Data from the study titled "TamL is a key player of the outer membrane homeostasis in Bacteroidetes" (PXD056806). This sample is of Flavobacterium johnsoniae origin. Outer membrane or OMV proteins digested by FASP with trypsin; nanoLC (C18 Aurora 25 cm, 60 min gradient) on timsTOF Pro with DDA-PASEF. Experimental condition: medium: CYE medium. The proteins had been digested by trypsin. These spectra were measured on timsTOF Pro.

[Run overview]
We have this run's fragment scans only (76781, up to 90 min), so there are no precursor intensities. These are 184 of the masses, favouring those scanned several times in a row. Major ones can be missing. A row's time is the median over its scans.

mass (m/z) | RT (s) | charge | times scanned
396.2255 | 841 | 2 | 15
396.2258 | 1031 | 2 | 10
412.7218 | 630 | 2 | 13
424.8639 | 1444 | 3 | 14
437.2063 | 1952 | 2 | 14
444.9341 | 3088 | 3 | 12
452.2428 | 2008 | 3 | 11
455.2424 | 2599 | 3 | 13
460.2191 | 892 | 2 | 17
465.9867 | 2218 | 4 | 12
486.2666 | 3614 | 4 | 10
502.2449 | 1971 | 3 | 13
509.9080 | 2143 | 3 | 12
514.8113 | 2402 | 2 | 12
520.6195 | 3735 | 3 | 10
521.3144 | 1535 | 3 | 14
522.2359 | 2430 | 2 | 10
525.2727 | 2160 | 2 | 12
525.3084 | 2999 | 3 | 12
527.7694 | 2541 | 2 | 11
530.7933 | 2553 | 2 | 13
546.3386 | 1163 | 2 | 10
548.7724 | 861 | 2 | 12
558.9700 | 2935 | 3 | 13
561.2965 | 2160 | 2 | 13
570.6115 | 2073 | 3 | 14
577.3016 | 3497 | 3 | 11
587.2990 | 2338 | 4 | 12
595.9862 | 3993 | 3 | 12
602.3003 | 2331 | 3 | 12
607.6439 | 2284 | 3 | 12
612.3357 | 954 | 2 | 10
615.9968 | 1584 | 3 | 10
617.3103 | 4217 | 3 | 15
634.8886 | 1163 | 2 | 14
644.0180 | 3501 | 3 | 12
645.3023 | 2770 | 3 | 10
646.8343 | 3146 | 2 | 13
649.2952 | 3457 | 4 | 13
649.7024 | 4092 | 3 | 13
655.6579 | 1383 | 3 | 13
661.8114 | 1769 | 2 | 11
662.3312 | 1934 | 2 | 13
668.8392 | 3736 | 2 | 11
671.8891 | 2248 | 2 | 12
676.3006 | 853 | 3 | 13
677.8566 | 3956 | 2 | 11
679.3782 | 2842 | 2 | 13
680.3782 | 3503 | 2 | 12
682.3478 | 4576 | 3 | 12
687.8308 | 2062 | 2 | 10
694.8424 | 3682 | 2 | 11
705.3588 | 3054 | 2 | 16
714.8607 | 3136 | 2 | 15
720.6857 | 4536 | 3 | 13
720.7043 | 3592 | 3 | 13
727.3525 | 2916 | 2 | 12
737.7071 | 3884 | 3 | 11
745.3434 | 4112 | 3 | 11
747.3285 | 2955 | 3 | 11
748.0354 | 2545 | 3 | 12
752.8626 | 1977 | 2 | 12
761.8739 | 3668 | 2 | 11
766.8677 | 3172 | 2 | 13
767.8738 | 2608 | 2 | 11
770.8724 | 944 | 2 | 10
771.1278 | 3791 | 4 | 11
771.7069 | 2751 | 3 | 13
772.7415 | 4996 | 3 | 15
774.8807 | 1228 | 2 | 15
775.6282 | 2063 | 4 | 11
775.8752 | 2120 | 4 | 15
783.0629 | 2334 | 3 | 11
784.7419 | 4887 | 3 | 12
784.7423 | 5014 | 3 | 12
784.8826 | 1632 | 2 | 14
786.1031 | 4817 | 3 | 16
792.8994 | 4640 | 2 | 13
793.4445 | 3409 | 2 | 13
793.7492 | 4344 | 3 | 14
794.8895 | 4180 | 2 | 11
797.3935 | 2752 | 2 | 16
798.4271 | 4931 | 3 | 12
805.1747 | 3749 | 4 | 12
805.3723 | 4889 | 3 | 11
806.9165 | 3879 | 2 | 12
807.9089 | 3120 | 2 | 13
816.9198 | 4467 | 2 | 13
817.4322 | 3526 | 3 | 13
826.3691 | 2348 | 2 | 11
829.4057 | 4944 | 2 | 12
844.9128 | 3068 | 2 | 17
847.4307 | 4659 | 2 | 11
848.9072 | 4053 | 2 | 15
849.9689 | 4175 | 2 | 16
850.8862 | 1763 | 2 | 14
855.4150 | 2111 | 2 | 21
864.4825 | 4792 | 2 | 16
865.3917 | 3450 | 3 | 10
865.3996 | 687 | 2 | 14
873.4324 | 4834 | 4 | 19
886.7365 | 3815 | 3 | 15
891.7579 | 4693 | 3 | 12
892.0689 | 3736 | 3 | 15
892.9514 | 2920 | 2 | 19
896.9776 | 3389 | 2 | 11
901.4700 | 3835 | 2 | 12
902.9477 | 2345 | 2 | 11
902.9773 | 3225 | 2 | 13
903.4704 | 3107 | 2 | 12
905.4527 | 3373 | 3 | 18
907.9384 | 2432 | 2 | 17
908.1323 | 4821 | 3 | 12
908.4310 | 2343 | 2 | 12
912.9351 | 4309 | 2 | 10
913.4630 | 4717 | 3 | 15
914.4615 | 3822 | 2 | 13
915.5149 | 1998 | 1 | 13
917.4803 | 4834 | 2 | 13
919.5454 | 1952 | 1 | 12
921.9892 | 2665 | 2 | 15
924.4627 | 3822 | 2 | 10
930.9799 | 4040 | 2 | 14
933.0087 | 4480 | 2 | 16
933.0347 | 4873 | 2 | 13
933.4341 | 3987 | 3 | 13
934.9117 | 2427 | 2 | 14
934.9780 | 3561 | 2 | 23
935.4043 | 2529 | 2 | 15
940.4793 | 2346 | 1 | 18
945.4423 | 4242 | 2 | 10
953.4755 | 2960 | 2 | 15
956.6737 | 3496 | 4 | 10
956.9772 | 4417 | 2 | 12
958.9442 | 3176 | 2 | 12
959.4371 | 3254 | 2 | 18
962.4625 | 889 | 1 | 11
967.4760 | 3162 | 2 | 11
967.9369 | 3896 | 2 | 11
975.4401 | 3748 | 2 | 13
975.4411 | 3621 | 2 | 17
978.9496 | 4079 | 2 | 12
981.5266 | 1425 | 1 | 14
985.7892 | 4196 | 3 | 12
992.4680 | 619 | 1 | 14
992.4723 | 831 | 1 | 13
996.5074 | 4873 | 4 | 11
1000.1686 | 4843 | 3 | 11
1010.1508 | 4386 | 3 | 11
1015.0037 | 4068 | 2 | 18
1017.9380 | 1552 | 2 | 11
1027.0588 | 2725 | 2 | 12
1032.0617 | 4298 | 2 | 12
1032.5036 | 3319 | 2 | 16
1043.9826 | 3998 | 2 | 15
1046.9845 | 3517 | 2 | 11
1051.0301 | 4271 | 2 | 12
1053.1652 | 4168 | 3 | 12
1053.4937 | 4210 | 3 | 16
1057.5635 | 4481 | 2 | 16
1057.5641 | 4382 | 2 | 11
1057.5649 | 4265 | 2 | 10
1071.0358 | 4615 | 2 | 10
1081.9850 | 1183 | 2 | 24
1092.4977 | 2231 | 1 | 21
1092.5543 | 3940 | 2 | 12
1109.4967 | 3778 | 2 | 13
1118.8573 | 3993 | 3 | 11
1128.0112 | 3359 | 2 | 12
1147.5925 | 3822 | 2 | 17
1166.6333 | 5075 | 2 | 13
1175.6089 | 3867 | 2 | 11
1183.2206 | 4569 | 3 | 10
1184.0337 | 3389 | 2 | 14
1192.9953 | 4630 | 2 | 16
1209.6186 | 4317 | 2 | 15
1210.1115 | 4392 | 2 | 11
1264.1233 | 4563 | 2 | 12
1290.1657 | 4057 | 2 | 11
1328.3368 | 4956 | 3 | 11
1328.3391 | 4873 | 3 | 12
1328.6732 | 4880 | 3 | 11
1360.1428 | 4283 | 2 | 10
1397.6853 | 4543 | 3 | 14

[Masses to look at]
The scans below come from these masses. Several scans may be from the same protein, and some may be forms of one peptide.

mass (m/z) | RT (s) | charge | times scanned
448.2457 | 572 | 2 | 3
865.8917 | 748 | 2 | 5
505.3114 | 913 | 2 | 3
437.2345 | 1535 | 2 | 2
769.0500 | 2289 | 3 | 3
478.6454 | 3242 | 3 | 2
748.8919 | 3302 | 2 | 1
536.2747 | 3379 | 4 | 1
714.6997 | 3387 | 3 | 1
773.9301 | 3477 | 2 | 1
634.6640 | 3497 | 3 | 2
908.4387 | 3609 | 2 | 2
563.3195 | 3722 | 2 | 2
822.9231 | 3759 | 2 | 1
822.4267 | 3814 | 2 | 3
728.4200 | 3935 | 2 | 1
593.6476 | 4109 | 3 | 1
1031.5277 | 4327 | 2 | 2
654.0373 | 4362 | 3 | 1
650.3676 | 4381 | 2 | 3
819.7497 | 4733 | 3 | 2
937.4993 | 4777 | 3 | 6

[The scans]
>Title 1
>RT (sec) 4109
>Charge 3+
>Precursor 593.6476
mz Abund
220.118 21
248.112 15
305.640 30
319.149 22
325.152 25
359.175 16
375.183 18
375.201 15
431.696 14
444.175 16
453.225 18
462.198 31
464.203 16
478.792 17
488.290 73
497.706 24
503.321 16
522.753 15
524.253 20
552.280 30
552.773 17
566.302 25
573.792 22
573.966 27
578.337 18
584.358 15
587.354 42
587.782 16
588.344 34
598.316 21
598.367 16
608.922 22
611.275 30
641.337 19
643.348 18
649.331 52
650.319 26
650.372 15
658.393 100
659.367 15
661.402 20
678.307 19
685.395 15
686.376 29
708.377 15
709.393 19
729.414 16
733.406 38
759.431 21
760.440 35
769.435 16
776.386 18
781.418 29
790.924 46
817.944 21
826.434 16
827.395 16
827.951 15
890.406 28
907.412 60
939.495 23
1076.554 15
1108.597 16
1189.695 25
Call: GAADFEKSTLTAVIEAR
Probability: 0.90
Assigned peaks:
y3	375.201
b5	462.198
y4	488.290
b11-H2O++	552.280
b11-NH3++	552.773
y5	587.354
b12-H2O++	587.782
y12-H2O++	650.372
y6	658.393
y12++	659.367
y7	759.431
y14-H2O++	781.418
b9-NH3	890.406
b9	907.412

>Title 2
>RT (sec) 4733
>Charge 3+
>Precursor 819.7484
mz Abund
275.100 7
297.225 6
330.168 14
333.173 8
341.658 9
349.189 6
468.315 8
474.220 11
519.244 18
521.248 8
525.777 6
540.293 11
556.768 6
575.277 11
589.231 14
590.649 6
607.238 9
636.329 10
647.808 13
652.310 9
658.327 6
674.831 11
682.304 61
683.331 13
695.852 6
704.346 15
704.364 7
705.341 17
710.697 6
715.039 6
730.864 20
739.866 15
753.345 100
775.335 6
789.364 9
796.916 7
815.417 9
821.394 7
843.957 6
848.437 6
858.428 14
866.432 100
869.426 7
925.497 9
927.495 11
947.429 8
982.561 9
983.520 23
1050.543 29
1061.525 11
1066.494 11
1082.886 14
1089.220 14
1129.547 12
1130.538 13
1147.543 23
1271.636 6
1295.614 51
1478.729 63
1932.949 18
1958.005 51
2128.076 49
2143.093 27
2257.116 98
Call: SIEYDPNRTAFIALLAYADGEK
Probability: 0.99
Assigned peaks:
b3	330.168
y3	333.173
y6++	341.658
y5	519.244
y10++	525.777
int. PNRTA	540.293
b11++	647.808
y6	682.304
b12++	704.346
b13-H2O++	730.864
b13++	739.866
y7	753.345
b15-H2O++	843.957
y8	866.432
y17++	925.497
y10	1050.543
b10-H2O	1129.547
b10	1147.543
b13	1478.729
y19	2128.076
y20	2257.116

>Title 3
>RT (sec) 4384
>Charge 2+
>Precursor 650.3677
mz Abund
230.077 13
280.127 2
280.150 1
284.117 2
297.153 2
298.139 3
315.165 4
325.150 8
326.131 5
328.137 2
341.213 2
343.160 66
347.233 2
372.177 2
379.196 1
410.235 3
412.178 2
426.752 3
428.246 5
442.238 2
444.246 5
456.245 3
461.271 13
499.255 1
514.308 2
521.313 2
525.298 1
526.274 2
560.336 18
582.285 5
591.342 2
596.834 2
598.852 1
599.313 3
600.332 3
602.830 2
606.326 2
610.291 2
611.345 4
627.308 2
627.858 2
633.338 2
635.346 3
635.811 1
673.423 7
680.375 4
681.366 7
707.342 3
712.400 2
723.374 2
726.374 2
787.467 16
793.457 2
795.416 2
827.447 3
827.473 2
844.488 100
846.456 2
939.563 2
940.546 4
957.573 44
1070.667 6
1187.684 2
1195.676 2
Call: NDLIGNLVNTVK
Probability: 0.99
Assigned peaks:
b2	230.077
a3	315.165
b3-H2O	325.150
b3-NH3	326.131
b3	343.160
y3	347.233
y4-NH3	444.246
b4	456.245
y4	461.271
y5	560.336
a6	599.313
b6	627.308
y6	673.423
y7	787.467
y8	844.488
y9-H2O	939.563
y9-NH3	940.546
y9	957.573

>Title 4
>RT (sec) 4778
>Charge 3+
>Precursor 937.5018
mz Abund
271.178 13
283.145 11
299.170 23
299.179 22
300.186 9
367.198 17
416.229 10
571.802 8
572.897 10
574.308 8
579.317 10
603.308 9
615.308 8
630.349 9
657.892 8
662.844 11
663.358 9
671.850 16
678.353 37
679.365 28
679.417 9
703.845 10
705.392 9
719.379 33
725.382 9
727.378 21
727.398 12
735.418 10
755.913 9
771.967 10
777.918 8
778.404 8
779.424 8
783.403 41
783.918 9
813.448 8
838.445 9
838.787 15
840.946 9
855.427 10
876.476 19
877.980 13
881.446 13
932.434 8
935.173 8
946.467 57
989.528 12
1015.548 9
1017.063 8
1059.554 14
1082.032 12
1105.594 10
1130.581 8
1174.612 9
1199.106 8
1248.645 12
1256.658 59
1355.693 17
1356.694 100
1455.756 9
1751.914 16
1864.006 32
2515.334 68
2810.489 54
Call: NALPAVDADKLFSLPAGAIYGPYVYGK
Probability: 0.90
Assigned peaks:
a3	271.178
b3	299.170
y3	367.198
b13-H2O++	662.844
b7-H2O	663.358
b13++	671.850
y13++	678.353
b14-H2O++	719.379
y15++	778.404
y7	783.403
b17++	840.946
b18++	876.476
y8	946.467
y9	1059.554
y10	1130.581
y23-H2O++	1199.106
y24++	1256.658
y13	1355.693
b14	1455.756
b18	1751.914

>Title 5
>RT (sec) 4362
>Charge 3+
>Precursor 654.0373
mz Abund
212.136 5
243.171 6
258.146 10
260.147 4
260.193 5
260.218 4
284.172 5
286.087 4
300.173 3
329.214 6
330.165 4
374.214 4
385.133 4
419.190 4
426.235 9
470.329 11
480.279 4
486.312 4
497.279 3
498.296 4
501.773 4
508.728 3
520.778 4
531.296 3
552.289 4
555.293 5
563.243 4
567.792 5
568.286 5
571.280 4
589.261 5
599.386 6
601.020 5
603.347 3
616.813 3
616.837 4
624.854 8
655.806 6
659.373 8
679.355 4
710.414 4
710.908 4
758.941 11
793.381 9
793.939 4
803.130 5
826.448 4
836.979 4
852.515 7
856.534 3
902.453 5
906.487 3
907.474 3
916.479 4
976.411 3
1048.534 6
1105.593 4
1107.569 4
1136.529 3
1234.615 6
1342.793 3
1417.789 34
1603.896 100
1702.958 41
Call: SGLVSVTMARPYVEPILK
Probability: 0.90
Assigned peaks:
y2-NH3	243.171
b3	258.146
y2	260.193
b5-H2O	426.235
y4	470.329
b10++	501.773
y5	599.386
y13++	758.941
y14-NH3++	793.939
y12	1417.789
y14	1603.896
y15	1702.958

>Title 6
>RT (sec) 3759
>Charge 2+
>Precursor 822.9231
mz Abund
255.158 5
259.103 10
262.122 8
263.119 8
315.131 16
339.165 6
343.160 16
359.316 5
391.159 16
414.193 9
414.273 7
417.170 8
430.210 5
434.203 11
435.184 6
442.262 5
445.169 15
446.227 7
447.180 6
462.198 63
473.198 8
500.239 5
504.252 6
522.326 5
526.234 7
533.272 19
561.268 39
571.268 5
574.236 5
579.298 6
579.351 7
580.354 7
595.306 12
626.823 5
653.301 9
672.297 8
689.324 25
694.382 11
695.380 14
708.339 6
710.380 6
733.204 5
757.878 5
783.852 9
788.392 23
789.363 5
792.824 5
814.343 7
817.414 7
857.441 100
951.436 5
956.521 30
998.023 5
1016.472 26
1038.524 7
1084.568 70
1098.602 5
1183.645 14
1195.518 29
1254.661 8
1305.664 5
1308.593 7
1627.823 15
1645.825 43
Call: FNEAVQVYN[Deamidated]GYVLK
Probability: 0.99
Assigned peaks:
b2	262.122
int. NEA	315.131
b3	391.159
a4	434.203
b4-NH3	445.169
b4	462.198
y4	522.326
a5	533.272
b5	561.268
y5	579.351
b6-NH3	672.297
b6	689.324
y6	694.382
b7	788.392
y7	857.441
y8	956.521
y9	1084.568
y10	1183.645
y11	1254.661

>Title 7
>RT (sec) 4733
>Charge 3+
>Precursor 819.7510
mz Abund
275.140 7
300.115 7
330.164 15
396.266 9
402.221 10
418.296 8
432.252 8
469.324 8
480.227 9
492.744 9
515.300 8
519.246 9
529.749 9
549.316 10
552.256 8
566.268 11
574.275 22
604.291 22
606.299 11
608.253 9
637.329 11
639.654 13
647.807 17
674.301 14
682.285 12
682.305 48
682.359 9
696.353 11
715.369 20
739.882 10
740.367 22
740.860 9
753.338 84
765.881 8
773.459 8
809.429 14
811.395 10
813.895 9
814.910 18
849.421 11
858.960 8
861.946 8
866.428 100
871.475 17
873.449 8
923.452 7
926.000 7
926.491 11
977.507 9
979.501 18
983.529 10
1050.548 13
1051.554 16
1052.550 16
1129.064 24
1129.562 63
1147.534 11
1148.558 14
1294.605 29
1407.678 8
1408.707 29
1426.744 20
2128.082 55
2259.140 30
The same precursor as scan 2 and at about the same time. Shared peaks include that scan's b11++, b13++, y5, y6, y7, y8, y10 and y19.
Call: SIEYDPNRTAFIALLAYADGEK
Probability: 0.99
Assigned peaks:
b3	330.164
y5	519.246
b9-H2O++	529.749
b10++	574.275
b5	608.253
b11++	647.807
y6	682.305
y13-H2O++	682.359
b13++	739.882
y7	753.338
y8	866.428
y9	979.501
y10	1050.548
y10 13C	1051.554
y10 13C2	1052.550
y20++	1129.064
y20++ 13C	1129.562
b10	1147.534
b11	1294.605
b12	1407.678
y19	2128.082

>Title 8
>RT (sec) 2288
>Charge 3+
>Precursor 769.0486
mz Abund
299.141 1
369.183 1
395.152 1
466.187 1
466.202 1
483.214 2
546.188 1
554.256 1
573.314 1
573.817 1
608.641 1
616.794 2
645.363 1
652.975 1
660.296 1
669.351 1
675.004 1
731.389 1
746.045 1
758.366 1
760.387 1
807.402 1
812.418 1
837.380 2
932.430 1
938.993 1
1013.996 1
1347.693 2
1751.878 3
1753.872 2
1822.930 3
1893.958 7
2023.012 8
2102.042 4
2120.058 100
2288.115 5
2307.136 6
Call: ANPEAAQYISDKEKDAELNAK
Probability: 0.99
Assigned peaks:
b4-NH3	395.152
b5-NH3	466.187
b5	483.214
b6	554.256
y10++	573.314
y10++ 13C	573.817
y6	645.363
y18+++	675.004
y7	760.387
y14++	812.418
y12	1347.693
y15	1751.878
y16	1822.930
y17	1893.958
y18	2023.012
y19-H2O	2102.042
y19	2120.058

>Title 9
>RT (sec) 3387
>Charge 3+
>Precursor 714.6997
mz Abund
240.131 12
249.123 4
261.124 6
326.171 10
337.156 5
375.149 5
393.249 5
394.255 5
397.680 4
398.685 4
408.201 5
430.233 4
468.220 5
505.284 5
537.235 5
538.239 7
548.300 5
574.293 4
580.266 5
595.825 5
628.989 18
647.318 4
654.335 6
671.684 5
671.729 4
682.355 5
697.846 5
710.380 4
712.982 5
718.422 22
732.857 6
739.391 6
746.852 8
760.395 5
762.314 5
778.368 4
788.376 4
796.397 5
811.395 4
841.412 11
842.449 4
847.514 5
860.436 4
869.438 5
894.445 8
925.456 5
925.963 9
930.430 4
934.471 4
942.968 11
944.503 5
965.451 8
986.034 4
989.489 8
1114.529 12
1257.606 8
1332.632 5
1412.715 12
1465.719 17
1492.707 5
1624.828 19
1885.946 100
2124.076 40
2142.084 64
Call: EKPYFEASTGADKPVEVKF
Probability: 0.90
Assigned peaks:
b2-H2O	240.131
y3	393.249
y11++	595.825
y17+++	628.989
b5-H2O	647.318
y18+++	671.684
y6	718.422
y14++	739.391
y16++	894.445
y17-NH3++	934.471
y17++	942.968
y8-NH3	944.503
y15	1624.828
prec	2142.084

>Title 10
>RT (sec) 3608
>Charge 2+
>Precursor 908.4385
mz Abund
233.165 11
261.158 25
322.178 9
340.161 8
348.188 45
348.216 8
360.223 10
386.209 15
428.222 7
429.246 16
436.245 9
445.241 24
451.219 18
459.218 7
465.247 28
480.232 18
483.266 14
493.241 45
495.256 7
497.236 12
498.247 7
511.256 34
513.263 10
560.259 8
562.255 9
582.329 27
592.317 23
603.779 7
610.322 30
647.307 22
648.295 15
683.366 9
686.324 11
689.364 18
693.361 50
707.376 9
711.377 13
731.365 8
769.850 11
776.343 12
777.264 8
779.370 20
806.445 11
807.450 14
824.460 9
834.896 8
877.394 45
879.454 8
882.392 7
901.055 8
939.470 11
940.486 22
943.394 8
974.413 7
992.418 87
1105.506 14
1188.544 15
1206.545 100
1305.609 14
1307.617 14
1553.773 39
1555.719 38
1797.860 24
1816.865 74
Call: FISYVTIDTESDPNSK
Probability: 0.99
Assigned peaks:
a2	233.165
b2	261.158
b3	348.188
y4-NH3	428.222
y4	445.241
int. SYVT	451.219
b4-H2O	493.241
b4	511.256
y5	560.259
a5	582.329
b5-H2O	592.317
y11++	603.779
b5	610.322
y6	647.307
b6-H2O	693.361
b6	711.377
y14-NH3++	769.850
y7	776.343
b7-H2O	806.445
b7	824.460
y15++	834.896
y8	877.394
b8	939.470
y9-H2O	974.413
y9	992.418
y10	1105.506
y11-H2O	1188.544
y11	1206.545
y12	1305.609
y14	1555.719

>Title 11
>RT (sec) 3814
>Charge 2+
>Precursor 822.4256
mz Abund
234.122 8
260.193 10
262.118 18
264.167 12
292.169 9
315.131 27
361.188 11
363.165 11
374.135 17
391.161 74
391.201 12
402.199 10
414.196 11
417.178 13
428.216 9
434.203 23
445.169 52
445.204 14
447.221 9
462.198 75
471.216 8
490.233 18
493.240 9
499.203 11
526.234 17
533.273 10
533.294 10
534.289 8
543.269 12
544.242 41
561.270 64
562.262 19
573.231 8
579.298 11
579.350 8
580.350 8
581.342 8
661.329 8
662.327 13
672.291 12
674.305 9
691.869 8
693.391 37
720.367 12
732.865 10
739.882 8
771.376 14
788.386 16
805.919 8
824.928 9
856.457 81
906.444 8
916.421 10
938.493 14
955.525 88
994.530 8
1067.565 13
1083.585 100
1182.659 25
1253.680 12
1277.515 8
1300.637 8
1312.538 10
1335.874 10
Against scan 6, the neutral mass is about 0.99 Da lighter. The peaks in common include scan 6's b2, b3, b4, b5, b7 and y5. Shifted by that mass: scan 6's y6 to 693.391, y7 to 856.457, y8 to 955.525, y9 to 1083.585, y10 to 1182.659.
Call: FNEAVQVYNGYVLK
Probability: 0.98
Assigned peaks:
a2	234.122
y2	260.193
b2	262.118
int. NEA	315.131
a3	363.165
b3-NH3	374.135
b3	391.161
int. NEAV	414.196
int. EAVQ	428.216
a4	434.203
b4-NH3	445.169
b4	462.198
a5	533.273
b5-NH3	544.242
b5	561.270
y5	579.350
b6-NH3	672.291
y12++	691.869
y6	693.391
y13-H2O++	739.882
b7-NH3	771.376
b7	788.386
y7	856.457
y8-NH3	938.493
y8	955.525
y9	1083.585
y10	1182.659
y11	1253.680

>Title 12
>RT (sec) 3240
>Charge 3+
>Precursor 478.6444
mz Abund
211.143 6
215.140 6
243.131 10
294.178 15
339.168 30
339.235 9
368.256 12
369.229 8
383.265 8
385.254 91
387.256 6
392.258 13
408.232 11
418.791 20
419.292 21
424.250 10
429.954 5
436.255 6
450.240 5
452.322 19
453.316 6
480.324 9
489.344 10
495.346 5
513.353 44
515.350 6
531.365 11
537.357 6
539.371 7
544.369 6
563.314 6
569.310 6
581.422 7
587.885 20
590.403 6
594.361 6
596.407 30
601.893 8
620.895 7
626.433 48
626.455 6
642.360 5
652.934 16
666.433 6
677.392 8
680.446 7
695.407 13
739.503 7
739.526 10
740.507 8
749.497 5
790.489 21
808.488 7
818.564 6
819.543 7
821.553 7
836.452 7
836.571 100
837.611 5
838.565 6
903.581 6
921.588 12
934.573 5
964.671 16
Call: ELNIKPIIKPIR
Probability: 0.99
Assigned peaks:
int. PI	211.143
a2	215.140
b2	243.131
b3-H2O	339.168
int. IKP	339.235
y3	385.254
y7++	418.791
y7++ 13C	419.292
int. IKPI	452.322
y4	513.353
y9++	539.371
y10-NH3++	587.885
y10++	596.407
y5	626.433
y11++	652.934
b6-H2O	677.392
b6	695.407
y6	739.526
b7-H2O	790.489
b7	808.488
y7-NH3	819.543
y7	836.571
b8-H2O	903.581
b8	921.588
y8	964.671

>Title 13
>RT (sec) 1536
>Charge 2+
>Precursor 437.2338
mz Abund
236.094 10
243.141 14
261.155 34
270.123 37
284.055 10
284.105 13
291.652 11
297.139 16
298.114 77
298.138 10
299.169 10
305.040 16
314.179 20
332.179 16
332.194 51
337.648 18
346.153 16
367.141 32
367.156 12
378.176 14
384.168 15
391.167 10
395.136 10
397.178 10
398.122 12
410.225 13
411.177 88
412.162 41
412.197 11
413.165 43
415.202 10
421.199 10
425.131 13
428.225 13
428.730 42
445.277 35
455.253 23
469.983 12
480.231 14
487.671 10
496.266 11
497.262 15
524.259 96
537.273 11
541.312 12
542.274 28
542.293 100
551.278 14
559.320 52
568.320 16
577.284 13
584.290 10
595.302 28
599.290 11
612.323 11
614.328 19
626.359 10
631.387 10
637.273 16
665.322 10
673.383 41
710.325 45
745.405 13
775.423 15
Call: QWNLANK
Probability: 0.90
Assigned peaks:
y2	261.155
b2-H2O	297.139
b2-NH3	298.114
int. NLA	299.169
y3	332.194
b3-H2O	411.177
b3-NH3	412.162
prec-H2O++	428.225
y4	445.277
b4-H2O	524.259
b4	542.274
y5-NH3	542.293
y5	559.320
b5-H2O	595.302
b6-NH3	710.325
y6	745.405

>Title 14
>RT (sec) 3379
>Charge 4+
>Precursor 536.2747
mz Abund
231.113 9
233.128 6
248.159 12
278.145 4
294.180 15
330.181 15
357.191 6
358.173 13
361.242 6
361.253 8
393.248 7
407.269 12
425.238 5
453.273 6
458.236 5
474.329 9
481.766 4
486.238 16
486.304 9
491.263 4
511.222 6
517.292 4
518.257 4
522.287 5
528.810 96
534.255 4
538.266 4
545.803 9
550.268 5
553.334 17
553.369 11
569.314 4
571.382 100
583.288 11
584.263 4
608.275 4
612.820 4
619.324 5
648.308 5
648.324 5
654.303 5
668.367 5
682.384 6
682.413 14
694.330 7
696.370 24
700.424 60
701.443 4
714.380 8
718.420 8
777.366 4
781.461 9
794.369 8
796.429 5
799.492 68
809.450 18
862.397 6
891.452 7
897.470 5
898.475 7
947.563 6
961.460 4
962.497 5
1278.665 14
Call: EKPYFEASTGADKPVEVKF
Probability: 0.90
Assigned peaks:
y2	294.180
y3	393.248
b4	518.257
y4	522.287
b5-NH3	648.308
y6	718.420
b6	794.369

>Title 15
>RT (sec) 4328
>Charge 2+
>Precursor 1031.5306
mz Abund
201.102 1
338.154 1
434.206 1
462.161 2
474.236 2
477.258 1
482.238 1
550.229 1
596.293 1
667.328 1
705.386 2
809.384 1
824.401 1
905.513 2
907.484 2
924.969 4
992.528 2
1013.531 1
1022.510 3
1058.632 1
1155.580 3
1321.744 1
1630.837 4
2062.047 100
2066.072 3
Call: VNFAYAGALYSSIKDSEVK
Probability: 0.90
Assigned peaks:
y6	705.386
b9	907.484
y17++	924.969
y9	992.528
prec-H2O++	1022.510
y10	1155.580
y15	1630.837
prec	2062.047

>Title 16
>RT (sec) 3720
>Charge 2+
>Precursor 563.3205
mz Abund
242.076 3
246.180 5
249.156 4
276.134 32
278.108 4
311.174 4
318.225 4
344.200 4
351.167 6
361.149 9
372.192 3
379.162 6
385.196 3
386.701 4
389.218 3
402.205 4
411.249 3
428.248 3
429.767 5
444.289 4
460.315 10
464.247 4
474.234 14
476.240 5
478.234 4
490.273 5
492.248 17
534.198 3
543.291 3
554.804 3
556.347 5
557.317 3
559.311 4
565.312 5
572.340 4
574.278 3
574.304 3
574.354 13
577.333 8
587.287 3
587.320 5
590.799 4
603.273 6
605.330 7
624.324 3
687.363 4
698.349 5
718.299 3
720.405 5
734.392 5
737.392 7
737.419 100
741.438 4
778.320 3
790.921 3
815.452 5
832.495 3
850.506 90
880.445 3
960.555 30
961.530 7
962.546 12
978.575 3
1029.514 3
Call: FQIYNTLVK
Probability: 0.99
Assigned peaks:
y2	246.180
b2	276.134
int. YNT-H2O	361.149
b3-NH3	372.192
int. YNT	379.162
b3	389.218
int. NTLV	428.248
y4	460.315
int. IYNT	492.248
prec-NH3++	554.804
y5-H2O	556.347
y5	574.354
y6-NH3	720.405
y6	737.419
y7-H2O	832.495
y7	850.506
b7	880.445
y8-H2O	960.555
b8-H2O	961.530
y8	978.575

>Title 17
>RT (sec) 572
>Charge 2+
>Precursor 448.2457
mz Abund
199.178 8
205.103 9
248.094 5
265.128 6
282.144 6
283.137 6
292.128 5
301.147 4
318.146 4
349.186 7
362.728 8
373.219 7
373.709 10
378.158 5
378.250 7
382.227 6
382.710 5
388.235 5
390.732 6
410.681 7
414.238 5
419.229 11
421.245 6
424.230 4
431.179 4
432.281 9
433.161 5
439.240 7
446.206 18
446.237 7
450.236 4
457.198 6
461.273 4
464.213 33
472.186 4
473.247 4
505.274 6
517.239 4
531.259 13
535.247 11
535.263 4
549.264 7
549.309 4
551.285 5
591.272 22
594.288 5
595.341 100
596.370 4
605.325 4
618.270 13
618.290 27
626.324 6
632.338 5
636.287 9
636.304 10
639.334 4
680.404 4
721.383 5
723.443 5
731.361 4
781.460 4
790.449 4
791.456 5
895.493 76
Call: DGKYATIK
Probability: 0.99
Assigned peaks:
b3-H2O	283.137
b3	301.147
int. GKY	349.186
y7-NH3++	382.227
y7++	390.732
y4	432.281
prec-H2O++	439.240
b4-H2O	446.206
b4	464.213
b5-H2O	517.239
b5	535.247
y5	595.341
b6-H2O	618.290
b6	636.304
y6	723.443
b7-H2O	731.361

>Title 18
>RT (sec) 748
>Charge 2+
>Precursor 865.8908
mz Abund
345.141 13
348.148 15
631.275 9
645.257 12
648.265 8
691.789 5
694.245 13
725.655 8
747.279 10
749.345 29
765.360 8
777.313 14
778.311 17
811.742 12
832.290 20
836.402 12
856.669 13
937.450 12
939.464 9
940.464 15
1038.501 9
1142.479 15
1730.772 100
Call: unassigned

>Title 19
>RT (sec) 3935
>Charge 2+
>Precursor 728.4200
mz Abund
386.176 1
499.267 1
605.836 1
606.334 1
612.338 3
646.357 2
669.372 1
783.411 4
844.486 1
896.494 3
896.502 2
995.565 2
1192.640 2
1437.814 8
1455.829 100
Relative to scan 3, this peptide measures about 156.10 Da heavier. Shared peaks include that scan's y8. Shifted by that mass: that scan's b2 to 386.176 (b3 here), b3 to 499.267 (b4 here), b4 to 612.338 (b5 here), b6 to 783.411 (b7 here).
Call: RNDLIGNLVNTVK
Probability: 0.99
Assigned peaks:
b3	386.176
b4	499.267
b11++	605.836
b11++ 13C	606.334
b5	612.338
b12-H2O++	646.357
b6	669.372
b7	783.411
y8	844.486
b8	896.494
b9	995.565
b11-H2O	1192.640
prec	1455.829

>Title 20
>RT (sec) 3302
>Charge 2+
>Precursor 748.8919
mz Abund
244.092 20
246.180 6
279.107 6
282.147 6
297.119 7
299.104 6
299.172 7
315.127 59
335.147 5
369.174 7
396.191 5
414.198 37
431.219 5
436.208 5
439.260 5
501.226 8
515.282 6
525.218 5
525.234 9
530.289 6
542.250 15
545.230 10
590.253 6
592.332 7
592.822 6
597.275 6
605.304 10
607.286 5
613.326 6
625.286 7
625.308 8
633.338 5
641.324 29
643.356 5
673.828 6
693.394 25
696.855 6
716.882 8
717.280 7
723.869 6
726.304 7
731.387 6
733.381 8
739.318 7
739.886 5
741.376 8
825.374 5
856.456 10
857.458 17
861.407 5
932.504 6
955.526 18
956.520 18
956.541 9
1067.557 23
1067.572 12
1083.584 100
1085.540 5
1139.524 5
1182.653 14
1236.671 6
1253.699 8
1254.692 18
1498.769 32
Relative to scan 11, the neutral mass is about 147.07 Da lighter. Recurring here: that scan's y6, y7, y8, y9, y10 and y11. Shifted by that mass: scan 11's b3 to 244.092 (b2 here), b4 to 315.127 (b3 here), b5 to 414.198 (b4 here), b7 to 641.324 (b6 here).
Call: NEAVQVYNGYVLK
Probability: 0.99
Assigned peaks:
b2	244.092
b3-H2O	297.119
int. AVQ	299.172
b3	315.127
b4-H2O	396.191
b4	414.198
b5-NH3	525.234
a6	613.326
b6	641.324
y6	693.394
prec-H2O++	739.886
y7	856.456
y8	955.526
y9	1083.584
y10	1182.653
y11-NH3	1236.671
y11	1253.699

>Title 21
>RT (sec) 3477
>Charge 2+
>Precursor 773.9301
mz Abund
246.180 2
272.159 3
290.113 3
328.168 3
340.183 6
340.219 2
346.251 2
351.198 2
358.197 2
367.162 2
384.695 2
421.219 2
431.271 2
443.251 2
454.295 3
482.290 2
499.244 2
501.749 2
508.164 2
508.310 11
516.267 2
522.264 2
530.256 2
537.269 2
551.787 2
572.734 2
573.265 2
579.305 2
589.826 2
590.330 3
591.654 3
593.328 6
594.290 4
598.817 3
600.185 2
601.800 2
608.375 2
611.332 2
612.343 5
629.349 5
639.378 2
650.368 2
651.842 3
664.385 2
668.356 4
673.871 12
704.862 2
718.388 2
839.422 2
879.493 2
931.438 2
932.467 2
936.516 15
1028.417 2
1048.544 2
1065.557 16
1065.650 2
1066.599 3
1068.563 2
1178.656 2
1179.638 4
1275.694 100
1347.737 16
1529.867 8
Call: LSAPIEGNTGVYVVK
Probability: 0.99
Assigned peaks:
y2	246.180
b3	272.159
b4-H2O	351.198
b5	482.290
y4	508.310
y11++	589.826
b6-H2O	593.328
b6	611.332
y12-H2O++	629.349
b7	668.356
y13++	673.871
y8	879.493
y9	936.516
y10-NH3	1048.544
y10	1065.557
y11	1178.656
y12	1275.694

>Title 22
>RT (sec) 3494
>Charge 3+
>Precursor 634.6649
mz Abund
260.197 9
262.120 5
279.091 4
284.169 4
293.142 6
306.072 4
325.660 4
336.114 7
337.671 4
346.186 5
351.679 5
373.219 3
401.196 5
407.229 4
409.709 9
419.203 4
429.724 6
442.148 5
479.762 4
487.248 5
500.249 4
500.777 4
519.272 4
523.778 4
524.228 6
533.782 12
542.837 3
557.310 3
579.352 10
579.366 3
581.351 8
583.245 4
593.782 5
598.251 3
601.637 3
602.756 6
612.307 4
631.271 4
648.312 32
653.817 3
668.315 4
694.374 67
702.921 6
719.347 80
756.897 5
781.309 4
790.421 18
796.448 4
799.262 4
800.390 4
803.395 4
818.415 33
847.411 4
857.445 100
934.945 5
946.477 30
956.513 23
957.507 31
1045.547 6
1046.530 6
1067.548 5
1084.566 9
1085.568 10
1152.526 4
Against scan 6, this peptide measures about 257.14 Da heavier. Shared peaks include that scan's y5, y6, y7, y8 and y9. Shifted by that mass: scan 6's b2 to 519.272 (b4 here), b3 to 648.312 (b5 here), b4 to 719.347 (b6 here), b5 to 818.415 (b7 here), b6 to 946.477 (b8 here).
Call: TRFNEAVQVYN[Deamidated]GYVLK
Probability: 0.99
Assigned peaks:
y2	260.197
int. FN	262.120
b7-NH3++	401.196
b7++	409.709
b4	519.272
y5	579.352
b5	648.312
b11-NH3++	653.817
y6	694.374
b6	719.347
a7	790.421
b7	818.415
y7	857.445
b8	946.477
y8	956.513
b9	1045.547
y9-NH3	1067.548
y9	1084.566
y9 13C	1085.568

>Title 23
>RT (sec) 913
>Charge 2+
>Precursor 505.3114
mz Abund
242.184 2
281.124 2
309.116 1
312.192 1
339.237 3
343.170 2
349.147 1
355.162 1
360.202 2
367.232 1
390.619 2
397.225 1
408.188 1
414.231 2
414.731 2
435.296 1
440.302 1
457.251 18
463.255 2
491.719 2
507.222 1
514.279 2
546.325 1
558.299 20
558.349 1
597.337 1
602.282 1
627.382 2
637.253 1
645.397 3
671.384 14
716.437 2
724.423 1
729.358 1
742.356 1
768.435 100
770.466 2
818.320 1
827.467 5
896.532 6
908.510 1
Call: LKPITPGQR
Probability: 0.99
Assigned peaks:
b2	242.184
int. PIT	312.192
b3	339.237
y3-NH3	343.170
y3	360.202
b4-NH3	435.296
y4	457.251
y5	558.299
y6	671.384
y7	768.435
y8	896.532

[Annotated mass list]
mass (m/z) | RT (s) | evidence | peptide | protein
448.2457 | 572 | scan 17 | DGKYATIK | rplB
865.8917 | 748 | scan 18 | unassigned | -
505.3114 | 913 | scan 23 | LKPITPGQR | rplB
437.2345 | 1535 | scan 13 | QWNLANK | pepT
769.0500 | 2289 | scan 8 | ANPEAAQYISDKEKDAELNAK | Periplasmic chaperone PpiD (A0A1M6QR55)
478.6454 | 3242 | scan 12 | ELNIKPIIKPIR | pepT
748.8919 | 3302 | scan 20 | NEAVQVYNGYVLK | LemA protein (A0A1M6S338)
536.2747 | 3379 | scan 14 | EKPYFEASTGADKPVEVKF | LemA protein (A0A1M6S338)
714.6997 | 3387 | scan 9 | EKPYFEASTGADKPVEVKF | LemA protein (A0A1M6S338)
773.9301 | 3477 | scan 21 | LSAPIEGNTGVYVVK | Periplasmic chaperone PpiD (A0A1M6QR55)
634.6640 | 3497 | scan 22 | TRFNEAVQVYN[Deamidated]GYVLK | LemA protein (A0A1M6S338)
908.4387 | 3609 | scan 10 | FISYVTIDTESDPNSK | pepT
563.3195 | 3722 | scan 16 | FQIYNTLVK | Periplasmic chaperone PpiD (A0A1M6QR55)
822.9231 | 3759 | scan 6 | FNEAVQVYN[Deamidated]GYVLK | LemA protein (A0A1M6S338)
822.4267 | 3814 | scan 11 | FNEAVQVYNGYVLK | LemA protein (A0A1M6S338)
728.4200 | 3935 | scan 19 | RNDLIGNLVNTVK | LemA protein (A0A1M6S338)
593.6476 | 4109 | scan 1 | GAADFEKSTLTAVIEAR | LemA protein (A0A1M6S338)
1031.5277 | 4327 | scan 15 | VNFAYAGALYSSIKDSEVK | Periplasmic chaperone PpiD (A0A1M6QR55)
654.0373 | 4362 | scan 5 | SGLVSVTMARPYVEPILK | Periplasmic chaperone PpiD (A0A1M6QR55)
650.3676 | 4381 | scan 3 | NDLIGNLVNTVK | LemA protein (A0A1M6S338)
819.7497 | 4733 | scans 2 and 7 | SIEYDPNRTAFIALLAYADGEK | rplB
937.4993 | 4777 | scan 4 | NALPAVDADKLFSLPAGAIYGPYVYGK | Periplasmic chaperone PpiD (A0A1M6QR55)

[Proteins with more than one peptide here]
- Scans 1, 3, 6, 9, 11, 14, 19, 20 and 22: 7 peptides of LemA protein (SAMN05444388_113102, A0A1M6S338). These scans cover residues 50-79, 149-164 and 176-194 of its 194 residues.
- Scans 2, 7, 17 and 23: 3 peptides of Large ribosomal subunit protein uL2 (rplB, A5FMZ7). These scans cover residues 6-14, 80-101 and 168-175 of its 274 residues.
- Scans 4, 5, 8, 15, 16 and 21: 6 peptides of Periplasmic chaperone PpiD (SAMN05444388_101527, A0A1M6QR55). These scans cover residues 139-168, 189-207, 302-328, 555-572 and 635-649 of its 699 residues.
- Scans 10, 12 and 13: 3 peptides of Peptidase T (pepT, A0A1M5PV13). These scans cover residues 8-23, 31-37 and 347-358 of its 425 residues.